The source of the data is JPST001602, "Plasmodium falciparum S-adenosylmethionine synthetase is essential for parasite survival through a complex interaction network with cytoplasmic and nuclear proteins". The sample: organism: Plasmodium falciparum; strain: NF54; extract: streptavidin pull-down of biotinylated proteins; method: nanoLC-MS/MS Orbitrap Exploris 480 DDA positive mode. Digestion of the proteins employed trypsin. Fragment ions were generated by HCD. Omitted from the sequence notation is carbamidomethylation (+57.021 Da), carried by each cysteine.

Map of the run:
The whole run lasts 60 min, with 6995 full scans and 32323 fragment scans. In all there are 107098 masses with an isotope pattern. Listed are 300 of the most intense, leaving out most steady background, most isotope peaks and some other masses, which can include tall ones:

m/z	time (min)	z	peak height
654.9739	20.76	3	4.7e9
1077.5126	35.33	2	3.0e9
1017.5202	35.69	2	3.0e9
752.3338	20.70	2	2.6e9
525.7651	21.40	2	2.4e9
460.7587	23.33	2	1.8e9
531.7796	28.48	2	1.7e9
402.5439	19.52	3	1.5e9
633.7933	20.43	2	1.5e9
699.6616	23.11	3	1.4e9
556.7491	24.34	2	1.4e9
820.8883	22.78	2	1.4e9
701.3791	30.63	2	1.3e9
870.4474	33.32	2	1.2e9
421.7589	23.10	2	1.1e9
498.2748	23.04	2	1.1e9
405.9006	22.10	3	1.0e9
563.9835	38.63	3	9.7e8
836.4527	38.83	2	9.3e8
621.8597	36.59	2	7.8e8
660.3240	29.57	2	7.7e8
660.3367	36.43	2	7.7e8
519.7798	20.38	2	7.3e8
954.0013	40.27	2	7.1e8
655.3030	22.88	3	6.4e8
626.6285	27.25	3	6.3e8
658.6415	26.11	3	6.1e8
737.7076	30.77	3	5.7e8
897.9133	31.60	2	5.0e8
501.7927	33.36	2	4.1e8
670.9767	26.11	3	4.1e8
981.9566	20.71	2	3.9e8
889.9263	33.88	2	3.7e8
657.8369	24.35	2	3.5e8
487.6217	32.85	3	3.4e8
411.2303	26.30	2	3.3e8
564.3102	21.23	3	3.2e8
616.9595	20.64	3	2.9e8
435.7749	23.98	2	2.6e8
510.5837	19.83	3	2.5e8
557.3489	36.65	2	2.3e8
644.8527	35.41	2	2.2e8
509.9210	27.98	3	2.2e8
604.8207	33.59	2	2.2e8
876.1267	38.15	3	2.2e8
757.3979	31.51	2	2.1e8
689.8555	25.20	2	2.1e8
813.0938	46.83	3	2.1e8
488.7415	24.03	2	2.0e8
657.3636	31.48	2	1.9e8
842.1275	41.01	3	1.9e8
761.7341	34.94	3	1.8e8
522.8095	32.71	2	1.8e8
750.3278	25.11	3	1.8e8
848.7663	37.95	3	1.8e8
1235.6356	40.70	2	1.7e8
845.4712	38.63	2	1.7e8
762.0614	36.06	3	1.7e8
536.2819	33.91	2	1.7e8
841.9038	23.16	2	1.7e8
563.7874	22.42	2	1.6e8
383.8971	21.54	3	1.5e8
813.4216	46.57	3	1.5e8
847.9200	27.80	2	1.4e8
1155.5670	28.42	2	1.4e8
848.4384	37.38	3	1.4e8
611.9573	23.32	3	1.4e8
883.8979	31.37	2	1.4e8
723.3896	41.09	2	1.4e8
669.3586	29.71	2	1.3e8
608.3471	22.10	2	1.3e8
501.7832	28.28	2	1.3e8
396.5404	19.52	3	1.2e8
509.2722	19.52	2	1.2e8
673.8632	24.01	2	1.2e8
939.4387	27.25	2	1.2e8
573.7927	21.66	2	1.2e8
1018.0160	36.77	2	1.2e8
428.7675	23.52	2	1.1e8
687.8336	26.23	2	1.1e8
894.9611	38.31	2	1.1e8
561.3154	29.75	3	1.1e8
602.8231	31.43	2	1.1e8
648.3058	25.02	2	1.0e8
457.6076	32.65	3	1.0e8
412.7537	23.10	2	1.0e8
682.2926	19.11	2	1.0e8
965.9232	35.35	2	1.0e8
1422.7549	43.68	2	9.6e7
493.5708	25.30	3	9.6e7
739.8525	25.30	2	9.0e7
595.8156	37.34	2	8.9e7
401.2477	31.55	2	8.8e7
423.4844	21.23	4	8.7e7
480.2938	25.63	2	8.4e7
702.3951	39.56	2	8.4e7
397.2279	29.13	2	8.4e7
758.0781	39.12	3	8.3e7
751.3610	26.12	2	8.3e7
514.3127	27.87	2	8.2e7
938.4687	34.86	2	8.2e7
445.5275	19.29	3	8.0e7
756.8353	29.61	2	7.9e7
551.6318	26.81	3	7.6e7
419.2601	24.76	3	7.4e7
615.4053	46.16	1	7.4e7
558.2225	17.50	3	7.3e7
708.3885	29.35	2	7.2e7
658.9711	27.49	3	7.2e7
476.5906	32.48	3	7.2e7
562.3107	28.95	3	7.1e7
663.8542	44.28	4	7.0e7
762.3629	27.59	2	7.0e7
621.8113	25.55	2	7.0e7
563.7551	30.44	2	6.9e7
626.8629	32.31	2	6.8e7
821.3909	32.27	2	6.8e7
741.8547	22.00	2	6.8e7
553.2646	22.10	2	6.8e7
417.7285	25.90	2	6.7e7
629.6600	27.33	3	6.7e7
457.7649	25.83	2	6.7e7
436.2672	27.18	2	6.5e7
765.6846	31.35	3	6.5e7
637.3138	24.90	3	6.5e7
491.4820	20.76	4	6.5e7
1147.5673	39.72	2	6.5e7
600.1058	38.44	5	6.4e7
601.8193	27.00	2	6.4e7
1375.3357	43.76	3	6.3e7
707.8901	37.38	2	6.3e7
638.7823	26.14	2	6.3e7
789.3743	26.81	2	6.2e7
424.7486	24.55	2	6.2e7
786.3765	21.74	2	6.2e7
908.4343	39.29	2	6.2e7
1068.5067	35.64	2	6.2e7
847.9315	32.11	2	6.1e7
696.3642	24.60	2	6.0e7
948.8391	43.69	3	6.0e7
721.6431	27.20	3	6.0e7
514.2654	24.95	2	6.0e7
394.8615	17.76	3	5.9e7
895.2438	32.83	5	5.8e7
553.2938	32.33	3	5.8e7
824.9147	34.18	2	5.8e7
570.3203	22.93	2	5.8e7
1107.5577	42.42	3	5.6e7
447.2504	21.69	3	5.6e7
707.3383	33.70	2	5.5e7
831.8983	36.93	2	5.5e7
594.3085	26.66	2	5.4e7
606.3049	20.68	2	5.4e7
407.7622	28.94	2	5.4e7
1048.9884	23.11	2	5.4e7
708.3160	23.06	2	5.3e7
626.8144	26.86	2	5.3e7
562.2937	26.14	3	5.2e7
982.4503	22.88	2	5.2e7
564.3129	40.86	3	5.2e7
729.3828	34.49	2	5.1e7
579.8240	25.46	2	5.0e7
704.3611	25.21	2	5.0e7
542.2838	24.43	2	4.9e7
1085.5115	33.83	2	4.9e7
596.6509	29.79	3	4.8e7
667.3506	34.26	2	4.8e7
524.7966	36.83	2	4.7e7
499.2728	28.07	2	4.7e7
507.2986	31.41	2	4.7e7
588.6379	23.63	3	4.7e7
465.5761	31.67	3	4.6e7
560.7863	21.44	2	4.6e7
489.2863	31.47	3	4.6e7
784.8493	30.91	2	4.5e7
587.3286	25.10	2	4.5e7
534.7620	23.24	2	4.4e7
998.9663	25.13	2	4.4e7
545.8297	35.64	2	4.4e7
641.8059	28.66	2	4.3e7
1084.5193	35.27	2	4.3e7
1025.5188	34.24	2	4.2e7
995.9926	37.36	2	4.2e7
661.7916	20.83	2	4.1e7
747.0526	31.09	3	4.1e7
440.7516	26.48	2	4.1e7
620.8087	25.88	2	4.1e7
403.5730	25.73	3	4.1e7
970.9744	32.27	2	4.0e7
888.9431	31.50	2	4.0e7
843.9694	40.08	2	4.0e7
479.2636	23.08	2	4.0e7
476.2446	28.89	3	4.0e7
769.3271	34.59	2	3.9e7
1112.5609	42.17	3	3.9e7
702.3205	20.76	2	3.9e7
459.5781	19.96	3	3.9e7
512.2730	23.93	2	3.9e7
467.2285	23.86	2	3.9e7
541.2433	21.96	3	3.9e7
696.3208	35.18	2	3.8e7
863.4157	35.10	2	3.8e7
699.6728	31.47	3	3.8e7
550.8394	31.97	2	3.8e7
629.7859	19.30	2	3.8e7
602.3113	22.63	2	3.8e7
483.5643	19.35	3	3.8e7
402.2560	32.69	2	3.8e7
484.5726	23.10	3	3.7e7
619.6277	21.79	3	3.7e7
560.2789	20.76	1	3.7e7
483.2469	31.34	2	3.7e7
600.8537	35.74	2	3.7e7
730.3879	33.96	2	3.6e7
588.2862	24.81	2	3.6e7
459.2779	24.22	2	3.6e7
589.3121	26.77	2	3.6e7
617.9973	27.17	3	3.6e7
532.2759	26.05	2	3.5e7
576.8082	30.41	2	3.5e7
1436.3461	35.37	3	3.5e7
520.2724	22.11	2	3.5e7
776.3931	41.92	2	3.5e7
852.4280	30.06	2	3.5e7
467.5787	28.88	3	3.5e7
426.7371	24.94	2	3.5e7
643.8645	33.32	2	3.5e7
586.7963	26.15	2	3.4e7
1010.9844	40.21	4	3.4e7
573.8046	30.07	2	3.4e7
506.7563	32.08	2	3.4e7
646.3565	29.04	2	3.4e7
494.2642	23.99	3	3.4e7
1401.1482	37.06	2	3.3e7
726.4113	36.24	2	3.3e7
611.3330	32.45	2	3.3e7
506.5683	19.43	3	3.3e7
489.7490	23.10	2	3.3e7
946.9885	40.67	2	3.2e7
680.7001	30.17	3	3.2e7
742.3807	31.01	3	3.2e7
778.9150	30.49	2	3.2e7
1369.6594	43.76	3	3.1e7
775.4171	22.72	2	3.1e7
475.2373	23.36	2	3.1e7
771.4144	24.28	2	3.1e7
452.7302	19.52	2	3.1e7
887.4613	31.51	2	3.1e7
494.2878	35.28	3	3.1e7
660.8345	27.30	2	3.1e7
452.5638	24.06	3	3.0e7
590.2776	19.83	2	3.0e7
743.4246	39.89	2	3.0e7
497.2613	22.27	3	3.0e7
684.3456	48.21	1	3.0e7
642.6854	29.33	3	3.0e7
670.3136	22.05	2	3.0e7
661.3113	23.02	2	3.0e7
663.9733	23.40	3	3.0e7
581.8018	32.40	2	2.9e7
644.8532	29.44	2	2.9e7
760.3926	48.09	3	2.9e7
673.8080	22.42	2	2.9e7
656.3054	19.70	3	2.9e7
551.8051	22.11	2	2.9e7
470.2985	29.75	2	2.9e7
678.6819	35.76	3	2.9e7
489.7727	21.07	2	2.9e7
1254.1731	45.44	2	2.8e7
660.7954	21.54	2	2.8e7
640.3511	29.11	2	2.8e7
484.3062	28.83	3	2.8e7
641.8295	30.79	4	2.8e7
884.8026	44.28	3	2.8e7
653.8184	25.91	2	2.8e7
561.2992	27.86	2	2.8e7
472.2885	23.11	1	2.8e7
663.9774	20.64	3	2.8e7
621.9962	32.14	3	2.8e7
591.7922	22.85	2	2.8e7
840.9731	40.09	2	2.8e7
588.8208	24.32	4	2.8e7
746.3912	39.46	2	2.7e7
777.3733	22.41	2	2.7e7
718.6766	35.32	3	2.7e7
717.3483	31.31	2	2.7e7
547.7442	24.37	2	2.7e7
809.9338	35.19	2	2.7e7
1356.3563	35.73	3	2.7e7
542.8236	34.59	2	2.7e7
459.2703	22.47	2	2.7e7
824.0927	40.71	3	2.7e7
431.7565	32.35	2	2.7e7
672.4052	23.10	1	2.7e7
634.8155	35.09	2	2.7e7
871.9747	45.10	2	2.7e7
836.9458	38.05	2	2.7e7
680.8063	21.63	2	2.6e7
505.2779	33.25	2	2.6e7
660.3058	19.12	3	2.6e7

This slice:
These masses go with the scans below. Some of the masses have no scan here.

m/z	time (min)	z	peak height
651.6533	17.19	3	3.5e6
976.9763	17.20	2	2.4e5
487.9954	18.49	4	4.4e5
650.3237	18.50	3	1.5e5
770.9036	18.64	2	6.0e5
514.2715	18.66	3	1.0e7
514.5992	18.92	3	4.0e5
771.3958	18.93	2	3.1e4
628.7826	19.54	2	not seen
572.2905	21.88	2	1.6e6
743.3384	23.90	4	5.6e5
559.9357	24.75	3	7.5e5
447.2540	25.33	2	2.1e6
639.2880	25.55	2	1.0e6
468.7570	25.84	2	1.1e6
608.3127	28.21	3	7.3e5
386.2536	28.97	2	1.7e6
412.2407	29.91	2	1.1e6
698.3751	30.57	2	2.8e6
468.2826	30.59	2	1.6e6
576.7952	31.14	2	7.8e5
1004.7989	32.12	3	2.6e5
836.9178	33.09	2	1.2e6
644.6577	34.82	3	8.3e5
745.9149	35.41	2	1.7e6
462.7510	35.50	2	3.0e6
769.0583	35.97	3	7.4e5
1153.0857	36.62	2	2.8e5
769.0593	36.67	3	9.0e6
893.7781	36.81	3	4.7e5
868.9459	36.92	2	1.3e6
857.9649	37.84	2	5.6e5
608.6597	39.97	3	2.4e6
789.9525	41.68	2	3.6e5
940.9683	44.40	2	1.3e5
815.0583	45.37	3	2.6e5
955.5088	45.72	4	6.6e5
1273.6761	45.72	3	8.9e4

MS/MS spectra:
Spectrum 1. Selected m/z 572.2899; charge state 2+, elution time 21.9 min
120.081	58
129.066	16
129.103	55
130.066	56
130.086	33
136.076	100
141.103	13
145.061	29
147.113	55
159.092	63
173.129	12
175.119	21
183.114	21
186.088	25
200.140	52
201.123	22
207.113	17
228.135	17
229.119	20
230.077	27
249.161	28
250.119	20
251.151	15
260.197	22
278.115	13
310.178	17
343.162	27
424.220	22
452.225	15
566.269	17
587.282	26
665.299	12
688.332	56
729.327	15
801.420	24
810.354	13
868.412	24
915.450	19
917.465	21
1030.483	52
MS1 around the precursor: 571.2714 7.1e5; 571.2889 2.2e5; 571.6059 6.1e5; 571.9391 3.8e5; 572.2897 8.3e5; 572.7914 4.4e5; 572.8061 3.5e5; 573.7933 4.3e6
Call: LN[Deamidated]NITYNYK
Assignment confidence: very high, 98%
Peak labels:
  147.11 y1
  310.18 y2
  424.22 y3
  587.28 y4
  688.33 y5
  801.42 y6
  915.45 y7
  1030.48 y8
  229.12 b2
  343.16 b3
  129.10 y1-H2O
  130.09 y1-NH3
  201.12 a2
  200.14 int. NI-CO
  228.14 int. NI
  230.08 int. N[Deamidated]N
  250.12 int. YN-CO
  278.12 int. YN
  136.08 imm Y

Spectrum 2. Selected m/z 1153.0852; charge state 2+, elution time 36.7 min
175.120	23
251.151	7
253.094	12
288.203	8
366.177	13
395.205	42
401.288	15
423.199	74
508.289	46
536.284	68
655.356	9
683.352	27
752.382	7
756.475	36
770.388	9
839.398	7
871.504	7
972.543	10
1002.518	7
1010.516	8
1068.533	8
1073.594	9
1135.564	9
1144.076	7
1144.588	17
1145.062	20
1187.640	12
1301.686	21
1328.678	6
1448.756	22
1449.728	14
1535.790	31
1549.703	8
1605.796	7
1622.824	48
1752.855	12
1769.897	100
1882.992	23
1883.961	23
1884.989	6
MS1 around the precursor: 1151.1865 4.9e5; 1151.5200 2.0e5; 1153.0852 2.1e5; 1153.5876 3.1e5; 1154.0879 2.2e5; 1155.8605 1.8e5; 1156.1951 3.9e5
Call: GIDHIFSSFNNTTDQNILLR
Assignment confidence: very high, 99%
Peak labels:
  175.12 y1
  288.20 y2
  401.29 y3
  756.48 y6
  871.50 y7
  972.54 y8
  1073.59 y9
  1187.64 y10
  1301.69 y11
  1448.76 y12
  1535.79 y13
  1622.82 y14
  1769.90 y15
  1882.99 y16
  1010.52 y17^2
  423.20 b4
  536.28 b5
  683.35 b6
  770.39 b7
  1549.70 b14
  1605.80 y14-NH3
  1752.86 y15-NH3
  752.38 b7-H2O
  839.40 b8-H2O
  395.21 a4
  508.29 a5
  655.36 a6
  1144.08 parent-H2O^2
  1144.59 parent-NH3^2
  251.15 int. HI
  253.09 int. DH
  366.18 int. IDH

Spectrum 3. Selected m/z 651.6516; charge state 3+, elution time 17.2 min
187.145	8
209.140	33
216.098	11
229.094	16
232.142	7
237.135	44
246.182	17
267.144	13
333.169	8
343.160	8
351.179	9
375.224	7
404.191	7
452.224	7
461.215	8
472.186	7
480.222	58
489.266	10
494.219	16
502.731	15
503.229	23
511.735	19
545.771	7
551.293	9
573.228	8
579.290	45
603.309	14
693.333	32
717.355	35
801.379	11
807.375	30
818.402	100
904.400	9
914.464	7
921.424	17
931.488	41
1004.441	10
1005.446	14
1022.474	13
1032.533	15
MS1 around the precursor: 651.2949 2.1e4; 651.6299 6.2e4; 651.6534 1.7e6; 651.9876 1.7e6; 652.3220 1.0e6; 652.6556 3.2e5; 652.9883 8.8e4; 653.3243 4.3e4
Call: HVNEVNNNTLTNNNEVK
Assignment confidence: very high, 99%
Peak labels:
  246.18 y2
  375.22 y3
  489.27 y4
  603.31 y5
  717.36 y6
  818.40 y7
  931.49 y8
  1032.53 y9
  237.14 b2
  351.18 b3
  480.22 b4
  579.29 b5
  693.33 b6
  807.38 b7
  404.19 b7^2
  921.42 b8
  461.22 b8^2
  1022.47 b9
  511.74 b9^2
  801.38 y7-NH3
  914.46 y8-NH3
  333.17 b3-H2O
  904.40 b8-NH3
  1005.45 b9-NH3
  502.73 b9-H2O^2
  503.23 b9-NH3^2
  209.14 a2
  452.22 a4
  551.29 a5
  216.10 int. NT
  229.09 int. NN
  343.16 int. VNE

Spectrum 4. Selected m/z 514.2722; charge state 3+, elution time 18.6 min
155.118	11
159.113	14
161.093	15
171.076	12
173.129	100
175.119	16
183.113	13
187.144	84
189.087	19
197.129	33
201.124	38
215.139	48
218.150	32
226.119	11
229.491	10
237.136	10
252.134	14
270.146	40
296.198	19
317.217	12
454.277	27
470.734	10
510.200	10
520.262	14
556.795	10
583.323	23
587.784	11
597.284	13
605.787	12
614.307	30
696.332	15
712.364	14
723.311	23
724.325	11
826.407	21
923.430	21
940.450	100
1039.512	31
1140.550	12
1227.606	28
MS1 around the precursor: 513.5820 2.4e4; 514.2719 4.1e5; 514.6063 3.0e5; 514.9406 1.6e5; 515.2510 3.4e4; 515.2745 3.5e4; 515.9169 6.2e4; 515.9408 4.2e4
Call: ITVSTVNNEEHVAK
Assignment confidence: very high, 99%
Peak labels:
  218.15 y2
  317.22 y3
  159.11 y3^2
  454.28 y4
  583.32 y5
  712.36 y6
  826.41 y7
  940.45 y8
  470.73 y8^2
  1039.51 y9
  520.26 y9^2
  1140.55 y10
  1227.61 y11
  614.31 y11^2
  215.14 b2
  201.12 y2-NH3
  923.43 y8-NH3
  605.79 y11-NH3^2
  197.13 b2-H2O
  296.20 b3-H2O
  187.14 a2
  161.09 int. ST-CO
  171.08 int. ST-H2O
  189.09 int. ST
  237.14 int. HV

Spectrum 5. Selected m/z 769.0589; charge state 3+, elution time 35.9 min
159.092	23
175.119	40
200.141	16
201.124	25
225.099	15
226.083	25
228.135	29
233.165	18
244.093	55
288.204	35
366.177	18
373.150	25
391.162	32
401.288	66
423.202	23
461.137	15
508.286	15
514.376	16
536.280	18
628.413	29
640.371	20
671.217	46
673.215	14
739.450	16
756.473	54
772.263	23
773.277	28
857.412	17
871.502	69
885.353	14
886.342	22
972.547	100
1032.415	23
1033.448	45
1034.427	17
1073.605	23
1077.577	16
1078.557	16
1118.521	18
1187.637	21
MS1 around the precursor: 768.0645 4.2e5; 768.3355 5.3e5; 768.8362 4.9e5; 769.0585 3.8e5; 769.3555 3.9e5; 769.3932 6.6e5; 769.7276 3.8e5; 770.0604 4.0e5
The same neutral mass as scan 2, at another charge. The peaks in common include that scan's y1, y2, y3, y6, y7, y8, y9 and y10.
Call: GIDHIFSSFNNTTDQNILLR
Assignment confidence: very high, 99%
Peak labels:
  175.12 y1
  288.20 y2
  401.29 y3
  514.38 y4
  628.41 y5
  756.47 y6
  871.50 y7
  972.55 y8
  1073.61 y9
  1187.64 y10
  423.20 b4
  536.28 b5
  857.41 b8
  1118.52 b10
  739.45 y6-NH3
  508.29 a5
  200.14 int. NI-CO
  228.14 int. NI
  244.09 int. DQ
  366.18 int. IDH

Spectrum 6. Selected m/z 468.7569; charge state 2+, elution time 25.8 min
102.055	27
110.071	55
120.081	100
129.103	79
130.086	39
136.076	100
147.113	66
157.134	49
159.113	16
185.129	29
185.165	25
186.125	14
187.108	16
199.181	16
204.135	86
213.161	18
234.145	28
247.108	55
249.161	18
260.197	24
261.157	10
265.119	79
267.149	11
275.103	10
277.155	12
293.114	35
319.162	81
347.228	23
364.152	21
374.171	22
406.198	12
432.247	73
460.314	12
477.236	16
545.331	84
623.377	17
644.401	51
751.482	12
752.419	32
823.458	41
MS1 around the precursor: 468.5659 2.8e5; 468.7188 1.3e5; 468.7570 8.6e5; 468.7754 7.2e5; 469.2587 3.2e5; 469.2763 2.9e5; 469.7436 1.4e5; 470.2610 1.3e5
Call: EYVLLDGK
Assignment confidence: very high, 99%
Peak labels:
  147.11 y1
  204.14 y2
  319.16 y3
  432.25 y4
  545.33 y5
  644.40 y6
  293.11 b2
  129.10 y1-H2O
  130.09 y1-NH3
  186.13 y2-H2O
  187.11 y2-NH3
  275.10 b2-H2O
  374.17 b3-H2O
  102.06 a1
  265.12 a2
  185.17 int. VL-CO
  213.16 int. VL
  136.08 imm Y
Looks chimeric with: IAEYLLSK (2+), giving b2 185.13, y2 234.15, y3 347.23, y4 460.31, b4 477.24, y5 623.38, y6 752.42, y7 823.46

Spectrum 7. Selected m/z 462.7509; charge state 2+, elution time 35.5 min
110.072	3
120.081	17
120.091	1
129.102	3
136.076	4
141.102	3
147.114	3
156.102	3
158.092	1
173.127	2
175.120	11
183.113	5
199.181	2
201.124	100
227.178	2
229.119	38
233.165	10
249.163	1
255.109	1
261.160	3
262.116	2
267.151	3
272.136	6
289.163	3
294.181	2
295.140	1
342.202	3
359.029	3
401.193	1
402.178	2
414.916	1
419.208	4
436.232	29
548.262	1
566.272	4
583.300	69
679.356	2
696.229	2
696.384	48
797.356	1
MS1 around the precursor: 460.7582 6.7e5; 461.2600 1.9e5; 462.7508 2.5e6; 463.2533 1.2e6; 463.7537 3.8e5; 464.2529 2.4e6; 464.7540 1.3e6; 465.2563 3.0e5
Call: DLLFFNR
Assignment confidence: very high, 99%
Peak labels:
  175.12 y1
  289.16 y2
  436.23 y3
  583.30 y4
  696.38 y5
  229.12 b2
  342.20 b3
  158.09 y1-NH3
  272.14 y2-NH3
  419.21 y3-NH3
  566.27 y4-NH3
  679.36 y5-NH3
  201.12 a2
  233.17 int. LF-CO
  261.16 int. LF
  120.08 imm F

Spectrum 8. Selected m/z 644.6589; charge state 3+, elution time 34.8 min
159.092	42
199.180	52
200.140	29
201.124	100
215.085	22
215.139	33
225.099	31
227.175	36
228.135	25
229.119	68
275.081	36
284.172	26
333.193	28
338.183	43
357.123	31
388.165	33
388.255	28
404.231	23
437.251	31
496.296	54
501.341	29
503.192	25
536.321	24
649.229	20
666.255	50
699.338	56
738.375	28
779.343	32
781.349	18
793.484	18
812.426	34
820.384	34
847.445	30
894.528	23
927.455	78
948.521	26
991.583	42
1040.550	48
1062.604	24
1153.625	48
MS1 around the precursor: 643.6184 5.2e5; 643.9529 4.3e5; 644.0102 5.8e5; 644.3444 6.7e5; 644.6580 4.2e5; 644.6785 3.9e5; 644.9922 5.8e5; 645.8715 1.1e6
Call: YDCNLIIIDLNSDVHK
Assignment confidence: high, 90%
Peak labels:
  284.17 y2
  699.34 y6
  812.43 y7
  927.46 y8
  1040.55 y9
  1153.63 y10
  666.26 b5
  779.34 b6
  649.23 b5-NH3
  388.17 int. CNL
  503.19 int. DCNL
Looks chimeric with: SHIVVSDMDANFIILQK (3+), giving b2 225.10, b3 338.18, y3 388.26, b4 437.25, y4 501.34, b5 536.32, b7 738.38

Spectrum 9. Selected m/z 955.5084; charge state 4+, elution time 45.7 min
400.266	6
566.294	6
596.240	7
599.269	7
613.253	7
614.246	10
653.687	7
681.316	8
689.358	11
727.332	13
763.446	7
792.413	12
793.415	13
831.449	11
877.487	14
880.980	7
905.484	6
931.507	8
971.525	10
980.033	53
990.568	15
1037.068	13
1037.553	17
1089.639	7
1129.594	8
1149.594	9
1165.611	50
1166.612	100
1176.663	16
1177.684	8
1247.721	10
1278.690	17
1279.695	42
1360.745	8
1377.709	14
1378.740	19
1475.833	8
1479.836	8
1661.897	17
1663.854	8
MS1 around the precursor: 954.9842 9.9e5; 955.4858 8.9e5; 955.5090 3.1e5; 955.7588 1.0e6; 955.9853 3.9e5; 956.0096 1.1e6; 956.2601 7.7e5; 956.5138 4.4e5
Call: EVVQQISLHDIDLANANPTVGEDLASVLNSYLRPK
Assignment confidence: high, 90%
Peak labels:
  400.27 y3
  763.45 y6
  877.49 y7
  990.57 y8
  1089.64 y9
  1176.66 y10
  1247.72 y11
  1475.83 y13
  1661.90 y15
  831.45 y15^2
  880.98 y16^2
  931.51 y17^2
  980.03 y18^2
  653.69 y18^3
  1037.07 y19^2
  1129.59 y21^2
  1149.59 b10
  1377.71 b12
  689.36 b12^2
  971.53 y18-NH3^2
  566.29 b5-H2O
  599.27 int. PTVGED

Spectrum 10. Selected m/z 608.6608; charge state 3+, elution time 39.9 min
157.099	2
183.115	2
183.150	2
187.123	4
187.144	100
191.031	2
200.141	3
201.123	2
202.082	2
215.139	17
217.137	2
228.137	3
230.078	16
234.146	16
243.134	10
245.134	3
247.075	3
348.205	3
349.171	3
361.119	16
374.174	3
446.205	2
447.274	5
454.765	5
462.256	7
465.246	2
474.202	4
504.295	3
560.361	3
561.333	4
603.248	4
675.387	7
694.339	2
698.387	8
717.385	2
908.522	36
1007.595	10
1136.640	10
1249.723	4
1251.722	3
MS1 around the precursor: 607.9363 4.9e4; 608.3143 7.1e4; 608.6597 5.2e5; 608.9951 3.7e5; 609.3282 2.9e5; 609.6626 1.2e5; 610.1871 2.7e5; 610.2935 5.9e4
Call: TINDMLEVPIHVLDSK
Assignment confidence: very high, 99%
Peak labels:
  234.15 y2
  349.17 y3
  462.26 y4
  561.33 y5
  698.39 y6
  908.52 y8
  454.77 y8^2
  1007.60 y9
  504.30 y9^2
  1136.64 y10
  1249.72 y11
  215.14 b2
  187.14 a2
  200.14 int. IN-CO
  202.08 int. ND-CO
  217.14 int. ML-CO
  228.14 int. IN
  230.08 int. ND
  243.13 int. LE
  245.13 int. ML
  247.08 int. DM
  348.21 int. PIH
  361.12 int. NDM
  374.17 int. MLE
  447.27 int. VPIH
  465.25 int. HVLD
  474.20 int. INDM
  560.36 int. PIHVL
  675.39 int. PIHVLD

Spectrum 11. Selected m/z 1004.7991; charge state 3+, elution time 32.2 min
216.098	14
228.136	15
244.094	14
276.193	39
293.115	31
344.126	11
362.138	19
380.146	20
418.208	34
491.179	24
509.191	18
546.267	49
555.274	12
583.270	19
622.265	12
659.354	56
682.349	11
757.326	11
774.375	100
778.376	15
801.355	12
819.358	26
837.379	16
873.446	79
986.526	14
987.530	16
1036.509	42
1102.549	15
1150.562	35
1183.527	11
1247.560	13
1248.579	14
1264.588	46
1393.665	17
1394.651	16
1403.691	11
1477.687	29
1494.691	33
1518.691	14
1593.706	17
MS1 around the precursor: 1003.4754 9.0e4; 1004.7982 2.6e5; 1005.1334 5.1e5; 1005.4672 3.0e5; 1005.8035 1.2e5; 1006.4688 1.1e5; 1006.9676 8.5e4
Call: ESYELNTPIENEVTENNYVDIQNER
Assignment confidence: very high, 99%
Peak labels:
  418.21 y3
  546.27 y4
  659.35 y5
  774.38 y6
  873.45 y7
  1036.51 y8
  1150.56 y9
  1264.59 y10
  1494.69 y12
  380.15 b3
  509.19 b4
  622.27 b5
  837.38 b7
  1518.69 b13
  1247.56 y10-NH3
  362.14 b3-H2O
  491.18 b4-H2O
  819.36 b7-H2O
  216.10 int. NT
  228.14 int. LN
  244.09 int. EN
  293.12 int. YE

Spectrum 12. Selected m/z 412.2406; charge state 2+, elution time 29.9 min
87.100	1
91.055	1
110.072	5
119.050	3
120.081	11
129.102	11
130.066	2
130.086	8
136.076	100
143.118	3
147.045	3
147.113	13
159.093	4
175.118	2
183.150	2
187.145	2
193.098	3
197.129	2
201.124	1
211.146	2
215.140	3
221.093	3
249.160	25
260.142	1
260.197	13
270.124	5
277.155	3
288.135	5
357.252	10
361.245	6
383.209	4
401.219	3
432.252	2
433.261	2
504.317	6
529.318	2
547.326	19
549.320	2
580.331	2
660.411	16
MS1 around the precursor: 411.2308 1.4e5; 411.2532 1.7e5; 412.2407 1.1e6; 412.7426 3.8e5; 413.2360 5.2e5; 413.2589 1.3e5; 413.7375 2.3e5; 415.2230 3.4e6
Call: YGVFPLK
Assignment confidence: very high, 99%
Peak labels:
  147.11 y1
  260.20 y2
  357.25 y3
  504.32 y4
  660.41 y6
  221.09 b2
  129.10 y1-H2O
  130.09 y1-NH3
  193.10 a2
  183.15 int. PL-CO
  211.15 int. PL
  401.22 int. GVFP
  120.08 imm F
  136.08 imm Y

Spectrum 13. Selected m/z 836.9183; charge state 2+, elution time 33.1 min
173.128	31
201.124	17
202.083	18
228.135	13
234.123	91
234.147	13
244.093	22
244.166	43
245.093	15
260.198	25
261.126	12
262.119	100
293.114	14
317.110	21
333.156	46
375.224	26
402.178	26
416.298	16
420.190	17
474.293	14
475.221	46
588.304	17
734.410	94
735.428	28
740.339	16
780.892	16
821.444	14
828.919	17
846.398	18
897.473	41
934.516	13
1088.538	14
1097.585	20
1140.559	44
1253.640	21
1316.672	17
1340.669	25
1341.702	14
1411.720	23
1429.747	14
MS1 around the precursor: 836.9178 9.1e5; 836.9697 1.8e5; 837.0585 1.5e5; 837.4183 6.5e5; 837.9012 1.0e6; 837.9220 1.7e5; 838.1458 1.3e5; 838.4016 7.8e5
Call: NFASINEYPYVDIK
Assignment confidence: very high, 99%
Peak labels:
  260.20 y2
  375.22 y3
  474.29 y4
  734.41 y6
  897.47 y7
  1140.56 y9
  1253.64 y10
  1340.67 y11
  1411.72 y12
  262.12 b2
  333.16 b3
  420.19 b4
  245.09 b2-NH3
  402.18 b4-H2O
  234.12 a2
  173.13 int. SI-CO
  201.12 int. SI
  228.14 int. IN
  244.09 int. NE
  261.13 int. YP
  293.11 int. EY
  475.22 int. PYVD
  588.30 int. PYVDI

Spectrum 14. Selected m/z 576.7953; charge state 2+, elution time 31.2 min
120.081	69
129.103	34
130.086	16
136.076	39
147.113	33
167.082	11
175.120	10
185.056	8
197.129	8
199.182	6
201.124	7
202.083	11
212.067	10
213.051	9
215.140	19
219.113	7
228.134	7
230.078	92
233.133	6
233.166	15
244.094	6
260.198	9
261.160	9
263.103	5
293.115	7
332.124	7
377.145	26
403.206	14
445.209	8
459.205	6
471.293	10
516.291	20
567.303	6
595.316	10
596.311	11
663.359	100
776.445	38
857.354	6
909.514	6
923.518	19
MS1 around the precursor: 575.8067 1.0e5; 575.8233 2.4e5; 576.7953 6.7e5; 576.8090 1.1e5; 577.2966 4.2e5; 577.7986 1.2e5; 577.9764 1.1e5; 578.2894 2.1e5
Call: DNFIFINNR
Assignment confidence: very high, 99%
Peak labels:
  175.12 y1
  403.21 y3
  516.29 y4
  663.36 y5
  776.45 y6
  923.52 y7
  230.08 b2
  377.15 b3
  212.07 b2-H2O
  213.05 b2-NH3
  202.08 a2
  228.13 int. IN
  233.17 int. FI-CO
  261.16 int. FI
  120.08 imm F

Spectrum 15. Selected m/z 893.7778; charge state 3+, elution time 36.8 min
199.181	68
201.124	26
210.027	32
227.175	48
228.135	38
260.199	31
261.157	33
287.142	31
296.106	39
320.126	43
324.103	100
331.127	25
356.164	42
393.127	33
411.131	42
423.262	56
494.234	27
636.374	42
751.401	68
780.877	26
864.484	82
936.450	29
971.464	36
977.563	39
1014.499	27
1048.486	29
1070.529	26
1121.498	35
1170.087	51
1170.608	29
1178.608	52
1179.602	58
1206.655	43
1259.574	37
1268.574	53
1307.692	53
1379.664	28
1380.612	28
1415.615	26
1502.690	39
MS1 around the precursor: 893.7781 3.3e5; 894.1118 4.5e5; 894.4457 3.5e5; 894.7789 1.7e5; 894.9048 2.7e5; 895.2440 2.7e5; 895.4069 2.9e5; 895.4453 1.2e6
Call: YCSLQNEHLNITNDIIDNVYLK
Assignment confidence: high, 90%
Peak labels:
  260.20 y2
  423.26 y3
  636.37 y5
  751.40 y6
  864.48 y7
  977.56 y8
  1206.66 y10
  1307.69 y11
  1178.61 y20^2
  324.10 b2
  411.13 b3
  1170.09 y20-NH3^2
  393.13 b3-H2O
  296.11 a2
  199.18 int. II-CO
  201.12 int. SL
  227.18 int. II
  228.14 int. LN
  331.13 int. TND
  494.23 int. NEHL

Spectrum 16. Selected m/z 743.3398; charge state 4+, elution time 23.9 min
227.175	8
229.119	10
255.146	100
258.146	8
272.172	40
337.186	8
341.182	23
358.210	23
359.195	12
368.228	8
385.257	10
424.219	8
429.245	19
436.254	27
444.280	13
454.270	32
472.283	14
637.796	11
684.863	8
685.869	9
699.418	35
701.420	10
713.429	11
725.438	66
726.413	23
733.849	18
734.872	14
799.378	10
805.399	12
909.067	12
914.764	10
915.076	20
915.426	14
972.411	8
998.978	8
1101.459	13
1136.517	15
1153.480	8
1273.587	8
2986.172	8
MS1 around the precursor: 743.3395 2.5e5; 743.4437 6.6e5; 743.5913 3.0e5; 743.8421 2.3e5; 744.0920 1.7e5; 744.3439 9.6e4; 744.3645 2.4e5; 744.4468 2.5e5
Call: DINNCNDKGENVNPLHYNDSIDAPNK
Assignment confidence: high, 90%
Peak labels:
  358.21 y3
  429.25 y4
  1136.52 y10
  1273.59 y11
  799.38 y14^2
  998.98 y18^2
  229.12 b2
  341.18 y3-NH3
  733.85 y13-NH3^2

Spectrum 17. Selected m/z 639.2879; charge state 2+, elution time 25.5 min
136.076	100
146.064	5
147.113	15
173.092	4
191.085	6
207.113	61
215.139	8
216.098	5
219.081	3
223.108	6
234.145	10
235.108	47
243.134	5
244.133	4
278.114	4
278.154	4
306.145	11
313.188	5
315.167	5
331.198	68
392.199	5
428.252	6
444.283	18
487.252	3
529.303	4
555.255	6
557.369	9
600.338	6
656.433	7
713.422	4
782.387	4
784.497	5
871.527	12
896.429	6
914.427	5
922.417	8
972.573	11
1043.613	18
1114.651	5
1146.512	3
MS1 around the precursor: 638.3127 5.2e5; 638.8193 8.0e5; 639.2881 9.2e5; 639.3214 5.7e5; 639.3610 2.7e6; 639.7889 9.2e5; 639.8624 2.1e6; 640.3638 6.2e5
Call: MSYNNLYNMK
Assignment confidence: very high, 99%
Peak labels:
  147.11 y1
  278.15 y2
  392.20 y3
  555.26 y4
  782.39 y6
  896.43 y7
  1146.51 y9
  219.08 b2
  191.09 a2
  136.08 imm Y

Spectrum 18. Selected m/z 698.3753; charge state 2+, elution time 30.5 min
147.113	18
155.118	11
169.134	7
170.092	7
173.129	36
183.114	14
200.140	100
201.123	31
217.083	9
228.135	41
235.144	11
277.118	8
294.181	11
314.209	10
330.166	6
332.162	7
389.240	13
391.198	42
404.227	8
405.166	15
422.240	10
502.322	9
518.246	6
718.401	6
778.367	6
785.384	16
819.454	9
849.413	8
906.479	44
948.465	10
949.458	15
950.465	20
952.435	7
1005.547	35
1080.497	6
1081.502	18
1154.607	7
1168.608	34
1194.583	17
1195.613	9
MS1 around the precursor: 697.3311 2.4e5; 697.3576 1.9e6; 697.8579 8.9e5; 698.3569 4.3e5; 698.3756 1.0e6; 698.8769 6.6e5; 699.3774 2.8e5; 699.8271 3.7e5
Call: NLYVSTSEILEK
Assignment confidence: very high, 99%
Peak labels:
  147.11 y1
  389.24 y3
  502.32 y4
  718.40 y6
  819.45 y7
  906.48 y8
  1005.55 y9
  1168.61 y10
  228.14 b2
  391.20 b3
  200.14 a2
  217.08 int. SE
  330.17 int. SEI

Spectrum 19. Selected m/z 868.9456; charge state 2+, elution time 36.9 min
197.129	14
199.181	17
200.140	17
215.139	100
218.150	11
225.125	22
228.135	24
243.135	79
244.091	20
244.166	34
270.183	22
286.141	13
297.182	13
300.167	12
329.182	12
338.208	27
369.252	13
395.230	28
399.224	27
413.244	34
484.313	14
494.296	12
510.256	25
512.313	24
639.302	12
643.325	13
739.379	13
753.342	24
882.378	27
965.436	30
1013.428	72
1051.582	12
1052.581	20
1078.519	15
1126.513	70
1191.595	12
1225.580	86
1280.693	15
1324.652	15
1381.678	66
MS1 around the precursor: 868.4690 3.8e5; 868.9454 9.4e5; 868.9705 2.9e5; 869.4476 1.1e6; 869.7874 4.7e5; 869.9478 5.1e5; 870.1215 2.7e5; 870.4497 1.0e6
Call: ELIGVVIMENEYEAK
Assignment confidence: very high, 99%
Peak labels:
  218.15 y2
  510.26 y4
  639.30 y5
  753.34 y6
  882.38 y7
  1013.43 y8
  1126.51 y9
  1225.58 y10
  1324.65 y11
  1381.68 y12
  243.14 b2
  413.24 b4
  512.31 b5
  200.14 y2-H2O
  329.18 y3-H2O
  225.13 b2-H2O
  338.21 b3-H2O
  395.23 b4-H2O
  494.30 b5-H2O
  215.14 a2
  484.31 a5
  270.18 int. IGV
  369.25 int. IGVV

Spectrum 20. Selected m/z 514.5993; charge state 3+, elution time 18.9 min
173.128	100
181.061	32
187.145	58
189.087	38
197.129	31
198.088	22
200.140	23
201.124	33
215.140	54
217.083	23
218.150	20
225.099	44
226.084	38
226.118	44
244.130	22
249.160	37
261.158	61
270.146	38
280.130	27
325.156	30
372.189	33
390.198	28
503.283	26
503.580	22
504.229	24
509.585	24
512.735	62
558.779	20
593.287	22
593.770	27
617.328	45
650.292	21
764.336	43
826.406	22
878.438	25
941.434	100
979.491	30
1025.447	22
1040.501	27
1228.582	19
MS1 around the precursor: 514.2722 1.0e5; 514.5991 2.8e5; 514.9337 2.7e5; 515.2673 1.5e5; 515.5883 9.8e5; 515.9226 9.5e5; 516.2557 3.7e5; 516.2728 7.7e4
Compared with scan 4, the neutral mass is about 0.98 Da heavier. Shared peaks include scan 4's b2, y2 and y7. Moved by the same mass: scan 4's y8 to 941.43, y9 to 1040.50, y11 to 1228.58.
Call: ITVSTVN[Deamidated]NEEHVAK
Assignment confidence: high, 85%
Peak labels:
  218.15 y2
  826.41 y7
  941.43 y8
  1040.50 y9
  1228.58 y11
  215.14 b2
  200.14 y2-H2O
  201.12 y2-NH3
  197.13 b2-H2O
  187.15 a2

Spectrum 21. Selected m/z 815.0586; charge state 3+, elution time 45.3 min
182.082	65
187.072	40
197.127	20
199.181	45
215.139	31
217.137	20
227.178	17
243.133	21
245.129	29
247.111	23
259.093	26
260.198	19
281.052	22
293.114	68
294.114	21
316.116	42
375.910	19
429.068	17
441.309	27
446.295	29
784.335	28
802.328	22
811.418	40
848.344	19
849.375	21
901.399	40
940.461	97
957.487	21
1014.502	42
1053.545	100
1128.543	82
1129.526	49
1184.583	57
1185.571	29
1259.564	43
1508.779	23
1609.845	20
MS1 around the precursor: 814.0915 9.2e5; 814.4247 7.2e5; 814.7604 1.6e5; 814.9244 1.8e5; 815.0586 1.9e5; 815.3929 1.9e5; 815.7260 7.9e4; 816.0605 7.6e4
Call: EYGSHIDVLNMMLEDYSSVLK
Assignment confidence: very high, 99%
Peak labels:
  260.20 y2
  446.30 y4
  811.42 y7
  940.46 y8
  1053.55 y9
  1184.58 y10
  293.11 b2
  802.33 b7
  901.40 b8
  1014.50 b9
  1128.54 b10
  1259.56 b11
  215.14 y4-NH3^2
  784.34 b7-H2O
  243.13 int. LE

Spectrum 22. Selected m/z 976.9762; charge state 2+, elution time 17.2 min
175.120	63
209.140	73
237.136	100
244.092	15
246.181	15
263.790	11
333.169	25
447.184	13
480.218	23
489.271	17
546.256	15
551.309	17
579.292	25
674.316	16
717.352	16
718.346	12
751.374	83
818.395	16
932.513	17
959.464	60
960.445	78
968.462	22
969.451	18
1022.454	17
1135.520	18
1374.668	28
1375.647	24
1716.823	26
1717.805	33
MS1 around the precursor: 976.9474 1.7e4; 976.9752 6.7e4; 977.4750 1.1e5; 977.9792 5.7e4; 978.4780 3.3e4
The same neutral mass as scan 3, in a different charge state and at about the same time. Shared peaks include scan 3's b2, b4, b5, b9, y2, y4, y6 and y7.
Call: HVNEVNNNTLTNNNEVK
Assignment confidence: very high, 99%
Peak labels:
  246.18 y2
  489.27 y4
  717.35 y6
  818.40 y7
  1374.67 y12
  1716.82 y15
  237.14 b2
  480.22 b4
  579.29 b5
  1022.45 b9
  333.17 b3-H2O
  209.14 a2
  968.46 parent-NH3^2
  244.09 int. NE

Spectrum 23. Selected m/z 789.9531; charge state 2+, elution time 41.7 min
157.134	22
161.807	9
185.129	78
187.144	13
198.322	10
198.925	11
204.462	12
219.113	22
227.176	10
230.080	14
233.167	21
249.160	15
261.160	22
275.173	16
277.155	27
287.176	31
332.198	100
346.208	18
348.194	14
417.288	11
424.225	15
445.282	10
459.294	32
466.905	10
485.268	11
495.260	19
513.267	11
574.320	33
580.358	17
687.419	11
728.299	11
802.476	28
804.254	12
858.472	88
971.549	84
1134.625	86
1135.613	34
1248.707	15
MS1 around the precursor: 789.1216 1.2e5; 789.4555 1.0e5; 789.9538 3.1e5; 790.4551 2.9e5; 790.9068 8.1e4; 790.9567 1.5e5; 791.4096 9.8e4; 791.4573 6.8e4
Call: IAFLYLGNIDLAQK
Assignment confidence: very high, 99%
Peak labels:
  275.17 y2
  346.21 y3
  459.29 y4
  574.32 y5
  858.47 y8
  971.55 y9
  1134.63 y10
  185.13 b2
  332.20 b3
  445.28 b4
  157.13 a2
  417.29 a4
  219.11 int. AF
  233.17 int. FL-CO
  249.16 int. LY-CO
  261.16 int. FL
  277.16 int. LY
  424.23 int. FLY
  495.26 int. AFLY

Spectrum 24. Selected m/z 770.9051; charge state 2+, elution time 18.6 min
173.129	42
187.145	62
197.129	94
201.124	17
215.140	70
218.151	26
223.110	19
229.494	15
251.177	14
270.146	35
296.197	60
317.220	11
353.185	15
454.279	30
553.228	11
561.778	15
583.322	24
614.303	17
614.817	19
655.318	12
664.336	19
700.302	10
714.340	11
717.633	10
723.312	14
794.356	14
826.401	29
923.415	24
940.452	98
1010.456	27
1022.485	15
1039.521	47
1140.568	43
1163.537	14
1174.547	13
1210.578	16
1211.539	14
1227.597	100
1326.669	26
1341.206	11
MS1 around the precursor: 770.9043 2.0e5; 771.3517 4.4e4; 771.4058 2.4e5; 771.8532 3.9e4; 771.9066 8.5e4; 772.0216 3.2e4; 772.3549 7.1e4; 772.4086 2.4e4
The same neutral mass as scan 4, in a different charge state and at about the same time. Recurring here: scan 4's y4, y5, y7, y8, y9, y10, y11 and y11^2.
Call: ITVSTVNNEEHVAK
Assignment confidence: very high, 99%
Peak labels:
  218.15 y2
  317.22 y3
  454.28 y4
  583.32 y5
  826.40 y7
  940.45 y8
  1039.52 y9
  1140.57 y10
  1227.60 y11
  614.30 y11^2
  1326.67 y12
  215.14 b2
  201.12 y2-NH3
  1022.49 y9-NH3
  561.78 y10-H2O^2
  1210.58 y11-NH3
  197.13 b2-H2O
  296.20 b3-H2O
  187.15 a2

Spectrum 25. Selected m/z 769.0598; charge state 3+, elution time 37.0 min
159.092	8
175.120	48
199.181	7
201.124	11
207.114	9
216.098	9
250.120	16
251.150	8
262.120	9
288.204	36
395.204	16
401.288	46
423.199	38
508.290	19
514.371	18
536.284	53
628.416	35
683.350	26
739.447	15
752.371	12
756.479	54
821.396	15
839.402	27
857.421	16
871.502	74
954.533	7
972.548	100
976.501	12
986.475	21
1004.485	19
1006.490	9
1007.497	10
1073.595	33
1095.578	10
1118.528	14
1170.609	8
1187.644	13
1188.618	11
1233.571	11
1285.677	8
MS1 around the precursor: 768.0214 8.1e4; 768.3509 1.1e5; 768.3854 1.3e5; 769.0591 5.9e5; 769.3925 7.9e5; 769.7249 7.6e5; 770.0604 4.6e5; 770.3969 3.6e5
Same neutral mass as scan 2, in a different charge state and at about the same time. Recurring here: that scan's y1, y2, y3, y6, y7, y8, y9 and y10.
Call: GIDHIFSSFNNTTDQNILLR
Assignment confidence: very high, 99%
Peak labels:
  175.12 y1
  288.20 y2
  401.29 y3
  514.37 y4
  628.42 y5
  756.48 y6
  871.50 y7
  972.55 y8
  1073.60 y9
  1187.64 y10
  423.20 b4
  536.28 b5
  683.35 b6
  857.42 b8
  1004.49 b9
  1118.53 b10
  739.45 y6-NH3
  954.53 y8-H2O
  1170.61 y10-NH3
  752.37 b7-H2O
  839.40 b8-H2O
  986.48 b9-H2O
  395.20 a4
  508.29 a5
  216.10 int. NT
  251.15 int. HI
  262.12 int. FN

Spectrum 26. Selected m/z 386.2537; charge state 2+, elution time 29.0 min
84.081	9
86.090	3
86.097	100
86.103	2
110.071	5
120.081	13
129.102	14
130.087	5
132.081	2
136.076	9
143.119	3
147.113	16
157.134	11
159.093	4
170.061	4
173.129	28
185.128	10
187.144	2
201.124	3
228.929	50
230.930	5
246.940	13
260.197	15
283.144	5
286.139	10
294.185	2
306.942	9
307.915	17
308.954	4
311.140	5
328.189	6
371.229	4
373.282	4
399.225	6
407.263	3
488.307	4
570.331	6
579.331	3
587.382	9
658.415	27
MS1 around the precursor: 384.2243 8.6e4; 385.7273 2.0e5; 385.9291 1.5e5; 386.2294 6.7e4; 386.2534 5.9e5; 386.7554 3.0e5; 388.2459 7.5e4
Call: IAVDILK
Assignment confidence: very high, 99%
Peak labels:
  147.11 y1
  260.20 y2
  373.28 y3
  488.31 y4
  587.38 y5
  658.42 y6
  185.13 b2
  399.23 b4
  129.10 y1-H2O
  130.09 y1-NH3
  157.13 a2
  371.23 a4
  286.14 int. AVD
  328.19 int. VDI
  84.08 imm K-NH3
  86.10 imm L/I

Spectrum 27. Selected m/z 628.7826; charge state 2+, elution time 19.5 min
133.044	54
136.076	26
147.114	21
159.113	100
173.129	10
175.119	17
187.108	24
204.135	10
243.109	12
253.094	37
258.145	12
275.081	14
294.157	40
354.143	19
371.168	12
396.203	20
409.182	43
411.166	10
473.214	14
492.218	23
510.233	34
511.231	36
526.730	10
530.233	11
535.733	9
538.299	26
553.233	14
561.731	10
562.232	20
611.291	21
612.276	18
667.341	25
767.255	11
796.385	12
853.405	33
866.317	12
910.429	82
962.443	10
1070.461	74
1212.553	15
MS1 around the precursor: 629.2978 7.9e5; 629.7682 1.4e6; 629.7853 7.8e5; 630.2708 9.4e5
Call: SVCGGEESYIR
Assignment confidence: very high, 99%
Peak labels:
  175.12 y1
  538.30 y4
  667.34 y5
  796.39 y6
  853.41 y7
  910.43 y8
  1070.46 y9
  535.73 y9^2
  187.11 b2
  526.73 y9-H2O^2
  159.11 a2
  275.08 int. CGG
  133.04 imm C(cam)
  136.08 imm Y

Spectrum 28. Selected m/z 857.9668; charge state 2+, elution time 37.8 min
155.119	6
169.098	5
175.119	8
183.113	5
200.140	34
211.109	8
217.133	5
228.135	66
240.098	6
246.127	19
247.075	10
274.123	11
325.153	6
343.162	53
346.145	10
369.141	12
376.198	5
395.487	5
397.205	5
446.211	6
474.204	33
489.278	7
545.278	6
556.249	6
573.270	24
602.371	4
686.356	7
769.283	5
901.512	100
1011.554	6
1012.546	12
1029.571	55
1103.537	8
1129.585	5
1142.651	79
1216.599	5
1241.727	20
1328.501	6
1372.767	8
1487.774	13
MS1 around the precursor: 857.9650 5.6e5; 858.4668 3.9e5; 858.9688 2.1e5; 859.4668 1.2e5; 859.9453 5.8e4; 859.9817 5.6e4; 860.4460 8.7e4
Call: NLDMVIQPTTLLNSR
Assignment confidence: very high, 99%
Peak labels:
  175.12 y1
  376.20 y3
  489.28 y4
  602.37 y5
  901.51 y8
  1029.57 y9
  1142.65 y10
  1241.73 y11
  1372.77 y12
  1487.77 y13
  228.14 b2
  343.16 b3
  474.20 b4
  573.27 b5
  686.36 b6
  1011.55 y9-H2O
  1012.55 y9-NH3
  211.11 b2-NH3
  325.15 b3-H2O
  556.25 b5-NH3
  200.14 a2
  446.21 a4
  545.28 a5
  247.08 int. DM
  346.15 int. DMV

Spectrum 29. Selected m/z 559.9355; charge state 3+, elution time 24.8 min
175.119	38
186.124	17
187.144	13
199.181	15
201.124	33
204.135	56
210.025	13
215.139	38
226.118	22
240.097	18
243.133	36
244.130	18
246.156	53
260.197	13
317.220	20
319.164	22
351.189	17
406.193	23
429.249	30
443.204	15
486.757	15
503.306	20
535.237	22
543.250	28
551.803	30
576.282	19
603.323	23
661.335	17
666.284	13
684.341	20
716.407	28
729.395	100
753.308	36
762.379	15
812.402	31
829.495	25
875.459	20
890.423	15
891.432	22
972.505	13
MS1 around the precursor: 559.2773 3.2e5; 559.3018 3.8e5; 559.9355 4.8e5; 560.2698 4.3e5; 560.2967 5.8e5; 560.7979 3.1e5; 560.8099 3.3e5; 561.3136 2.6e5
Call: FSAHIQQLSMESN[Deamidated]GK
Assignment confidence: very high, 99%
Peak labels:
  204.14 y2
  319.16 y3
  406.19 y4
  535.24 y5
  666.28 y6
  753.31 y7
  443.20 b4
  684.34 b6
  812.40 b7
  186.12 y2-H2O

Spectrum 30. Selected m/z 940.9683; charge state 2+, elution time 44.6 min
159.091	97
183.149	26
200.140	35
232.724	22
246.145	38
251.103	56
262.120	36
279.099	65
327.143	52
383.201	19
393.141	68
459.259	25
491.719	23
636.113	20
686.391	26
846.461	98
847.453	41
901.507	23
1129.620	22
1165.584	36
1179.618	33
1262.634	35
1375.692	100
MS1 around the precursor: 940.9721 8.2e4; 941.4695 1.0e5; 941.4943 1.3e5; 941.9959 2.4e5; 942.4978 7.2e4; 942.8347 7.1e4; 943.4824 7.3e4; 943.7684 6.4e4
Call: DYNLPLGDFPPVQFMK
Assignment confidence: high, 90%
Peak labels:
  846.46 y7
  1165.58 y10
  1375.69 y12
  279.10 b2
  393.14 b3
  251.10 a2

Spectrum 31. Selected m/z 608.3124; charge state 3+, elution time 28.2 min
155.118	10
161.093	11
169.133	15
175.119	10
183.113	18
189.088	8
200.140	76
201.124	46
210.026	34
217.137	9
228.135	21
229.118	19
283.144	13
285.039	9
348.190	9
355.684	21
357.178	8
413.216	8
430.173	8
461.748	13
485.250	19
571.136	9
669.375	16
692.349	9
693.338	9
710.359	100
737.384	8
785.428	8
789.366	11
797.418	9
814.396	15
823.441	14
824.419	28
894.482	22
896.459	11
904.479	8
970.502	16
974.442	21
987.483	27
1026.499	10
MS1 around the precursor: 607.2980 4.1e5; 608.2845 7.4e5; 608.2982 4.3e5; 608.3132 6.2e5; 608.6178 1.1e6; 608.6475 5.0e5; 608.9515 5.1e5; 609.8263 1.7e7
Call: NIDKDLDINTNFSSVK
Assignment confidence: high, 90%
Peak labels:
  896.46 y8
  228.14 b2
  814.40 b7
  789.37 b14^2
  693.34 b12-H2O^2
  200.14 a2

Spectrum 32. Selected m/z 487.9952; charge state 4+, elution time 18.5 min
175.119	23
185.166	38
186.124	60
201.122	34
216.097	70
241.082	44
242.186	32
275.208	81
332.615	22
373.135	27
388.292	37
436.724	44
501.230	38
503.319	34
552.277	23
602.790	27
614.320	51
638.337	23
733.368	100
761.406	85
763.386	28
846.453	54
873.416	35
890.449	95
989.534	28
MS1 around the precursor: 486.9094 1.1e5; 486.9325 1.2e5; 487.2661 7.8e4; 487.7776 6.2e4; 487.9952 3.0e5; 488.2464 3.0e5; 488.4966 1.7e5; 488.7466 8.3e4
Call: IKNEEMTNVEEEDIKK
Assignment confidence: very high, 99%
Peak labels:
  275.21 y2
  388.29 y3
  503.32 y4
  761.41 y6
  890.45 y7
  242.19 b2
  614.32 b5
  873.42 y7-NH3
  436.72 y7-H2O^2
  216.10 int. TN
  373.14 int. NEE
  501.23 int. KNEE

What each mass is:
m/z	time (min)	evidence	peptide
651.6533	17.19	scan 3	HVNEVNNNTLTNNNEVK
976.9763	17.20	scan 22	HVNEVNNNTLTNNNEVK
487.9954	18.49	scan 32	IKNEEMTNVEEEDIKK
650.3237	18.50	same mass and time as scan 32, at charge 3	IKNEEMTNVEEEDIKK
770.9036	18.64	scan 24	ITVSTVNNEEHVAK
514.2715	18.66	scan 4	ITVSTVNNEEHVAK
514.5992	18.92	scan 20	ITVSTVN[Deamidated]NEEHVAK
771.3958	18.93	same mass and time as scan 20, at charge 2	ITVSTVN[Deamidated]NEEHVAK
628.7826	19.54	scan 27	SVCGGEESYIR
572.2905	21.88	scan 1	LN[Deamidated]NITYNYK
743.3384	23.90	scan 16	DINNCNDKGENVNPLHYNDSIDAPNK
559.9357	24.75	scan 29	FSAHIQQLSMESN[Deamidated]GK
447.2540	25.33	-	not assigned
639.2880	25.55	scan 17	MSYNNLYNMK
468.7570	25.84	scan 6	EYVLLDGK
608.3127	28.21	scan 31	NIDKDLDINTNFSSVK
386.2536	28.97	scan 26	IAVDILK
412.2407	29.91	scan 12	YGVFPLK
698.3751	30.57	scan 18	NLYVSTSEILEK
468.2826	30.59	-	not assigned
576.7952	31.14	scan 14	DNFIFINNR
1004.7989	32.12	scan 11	ESYELNTPIENEVTENNYVDIQNER
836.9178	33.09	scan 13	NFASINEYPYVDIK
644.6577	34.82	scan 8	YDCNLIIIDLNSDVHK
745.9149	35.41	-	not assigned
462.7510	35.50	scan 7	DLLFFNR
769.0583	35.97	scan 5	GIDHIFSSFNNTTDQNILLR
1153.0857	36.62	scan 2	GIDHIFSSFNNTTDQNILLR
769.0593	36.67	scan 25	GIDHIFSSFNNTTDQNILLR
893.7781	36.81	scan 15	YCSLQNEHLNITNDIIDNVYLK
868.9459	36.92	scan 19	ELIGVVIMENEYEAK
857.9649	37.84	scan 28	NLDMVIQPTTLLNSR
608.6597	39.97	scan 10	TINDMLEVPIHVLDSK
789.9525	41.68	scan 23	IAFLYLGNIDLAQK
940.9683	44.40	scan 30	DYNLPLGDFPPVQFMK
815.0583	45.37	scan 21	EYGSHIDVLNMMLEDYSSVLK
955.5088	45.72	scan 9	EVVQQISLHDIDLANANPTVGEDLASVLNSYLRPK
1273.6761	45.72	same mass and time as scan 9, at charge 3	EVVQQISLHDIDLANANPTVGEDLASVLNSYLRPK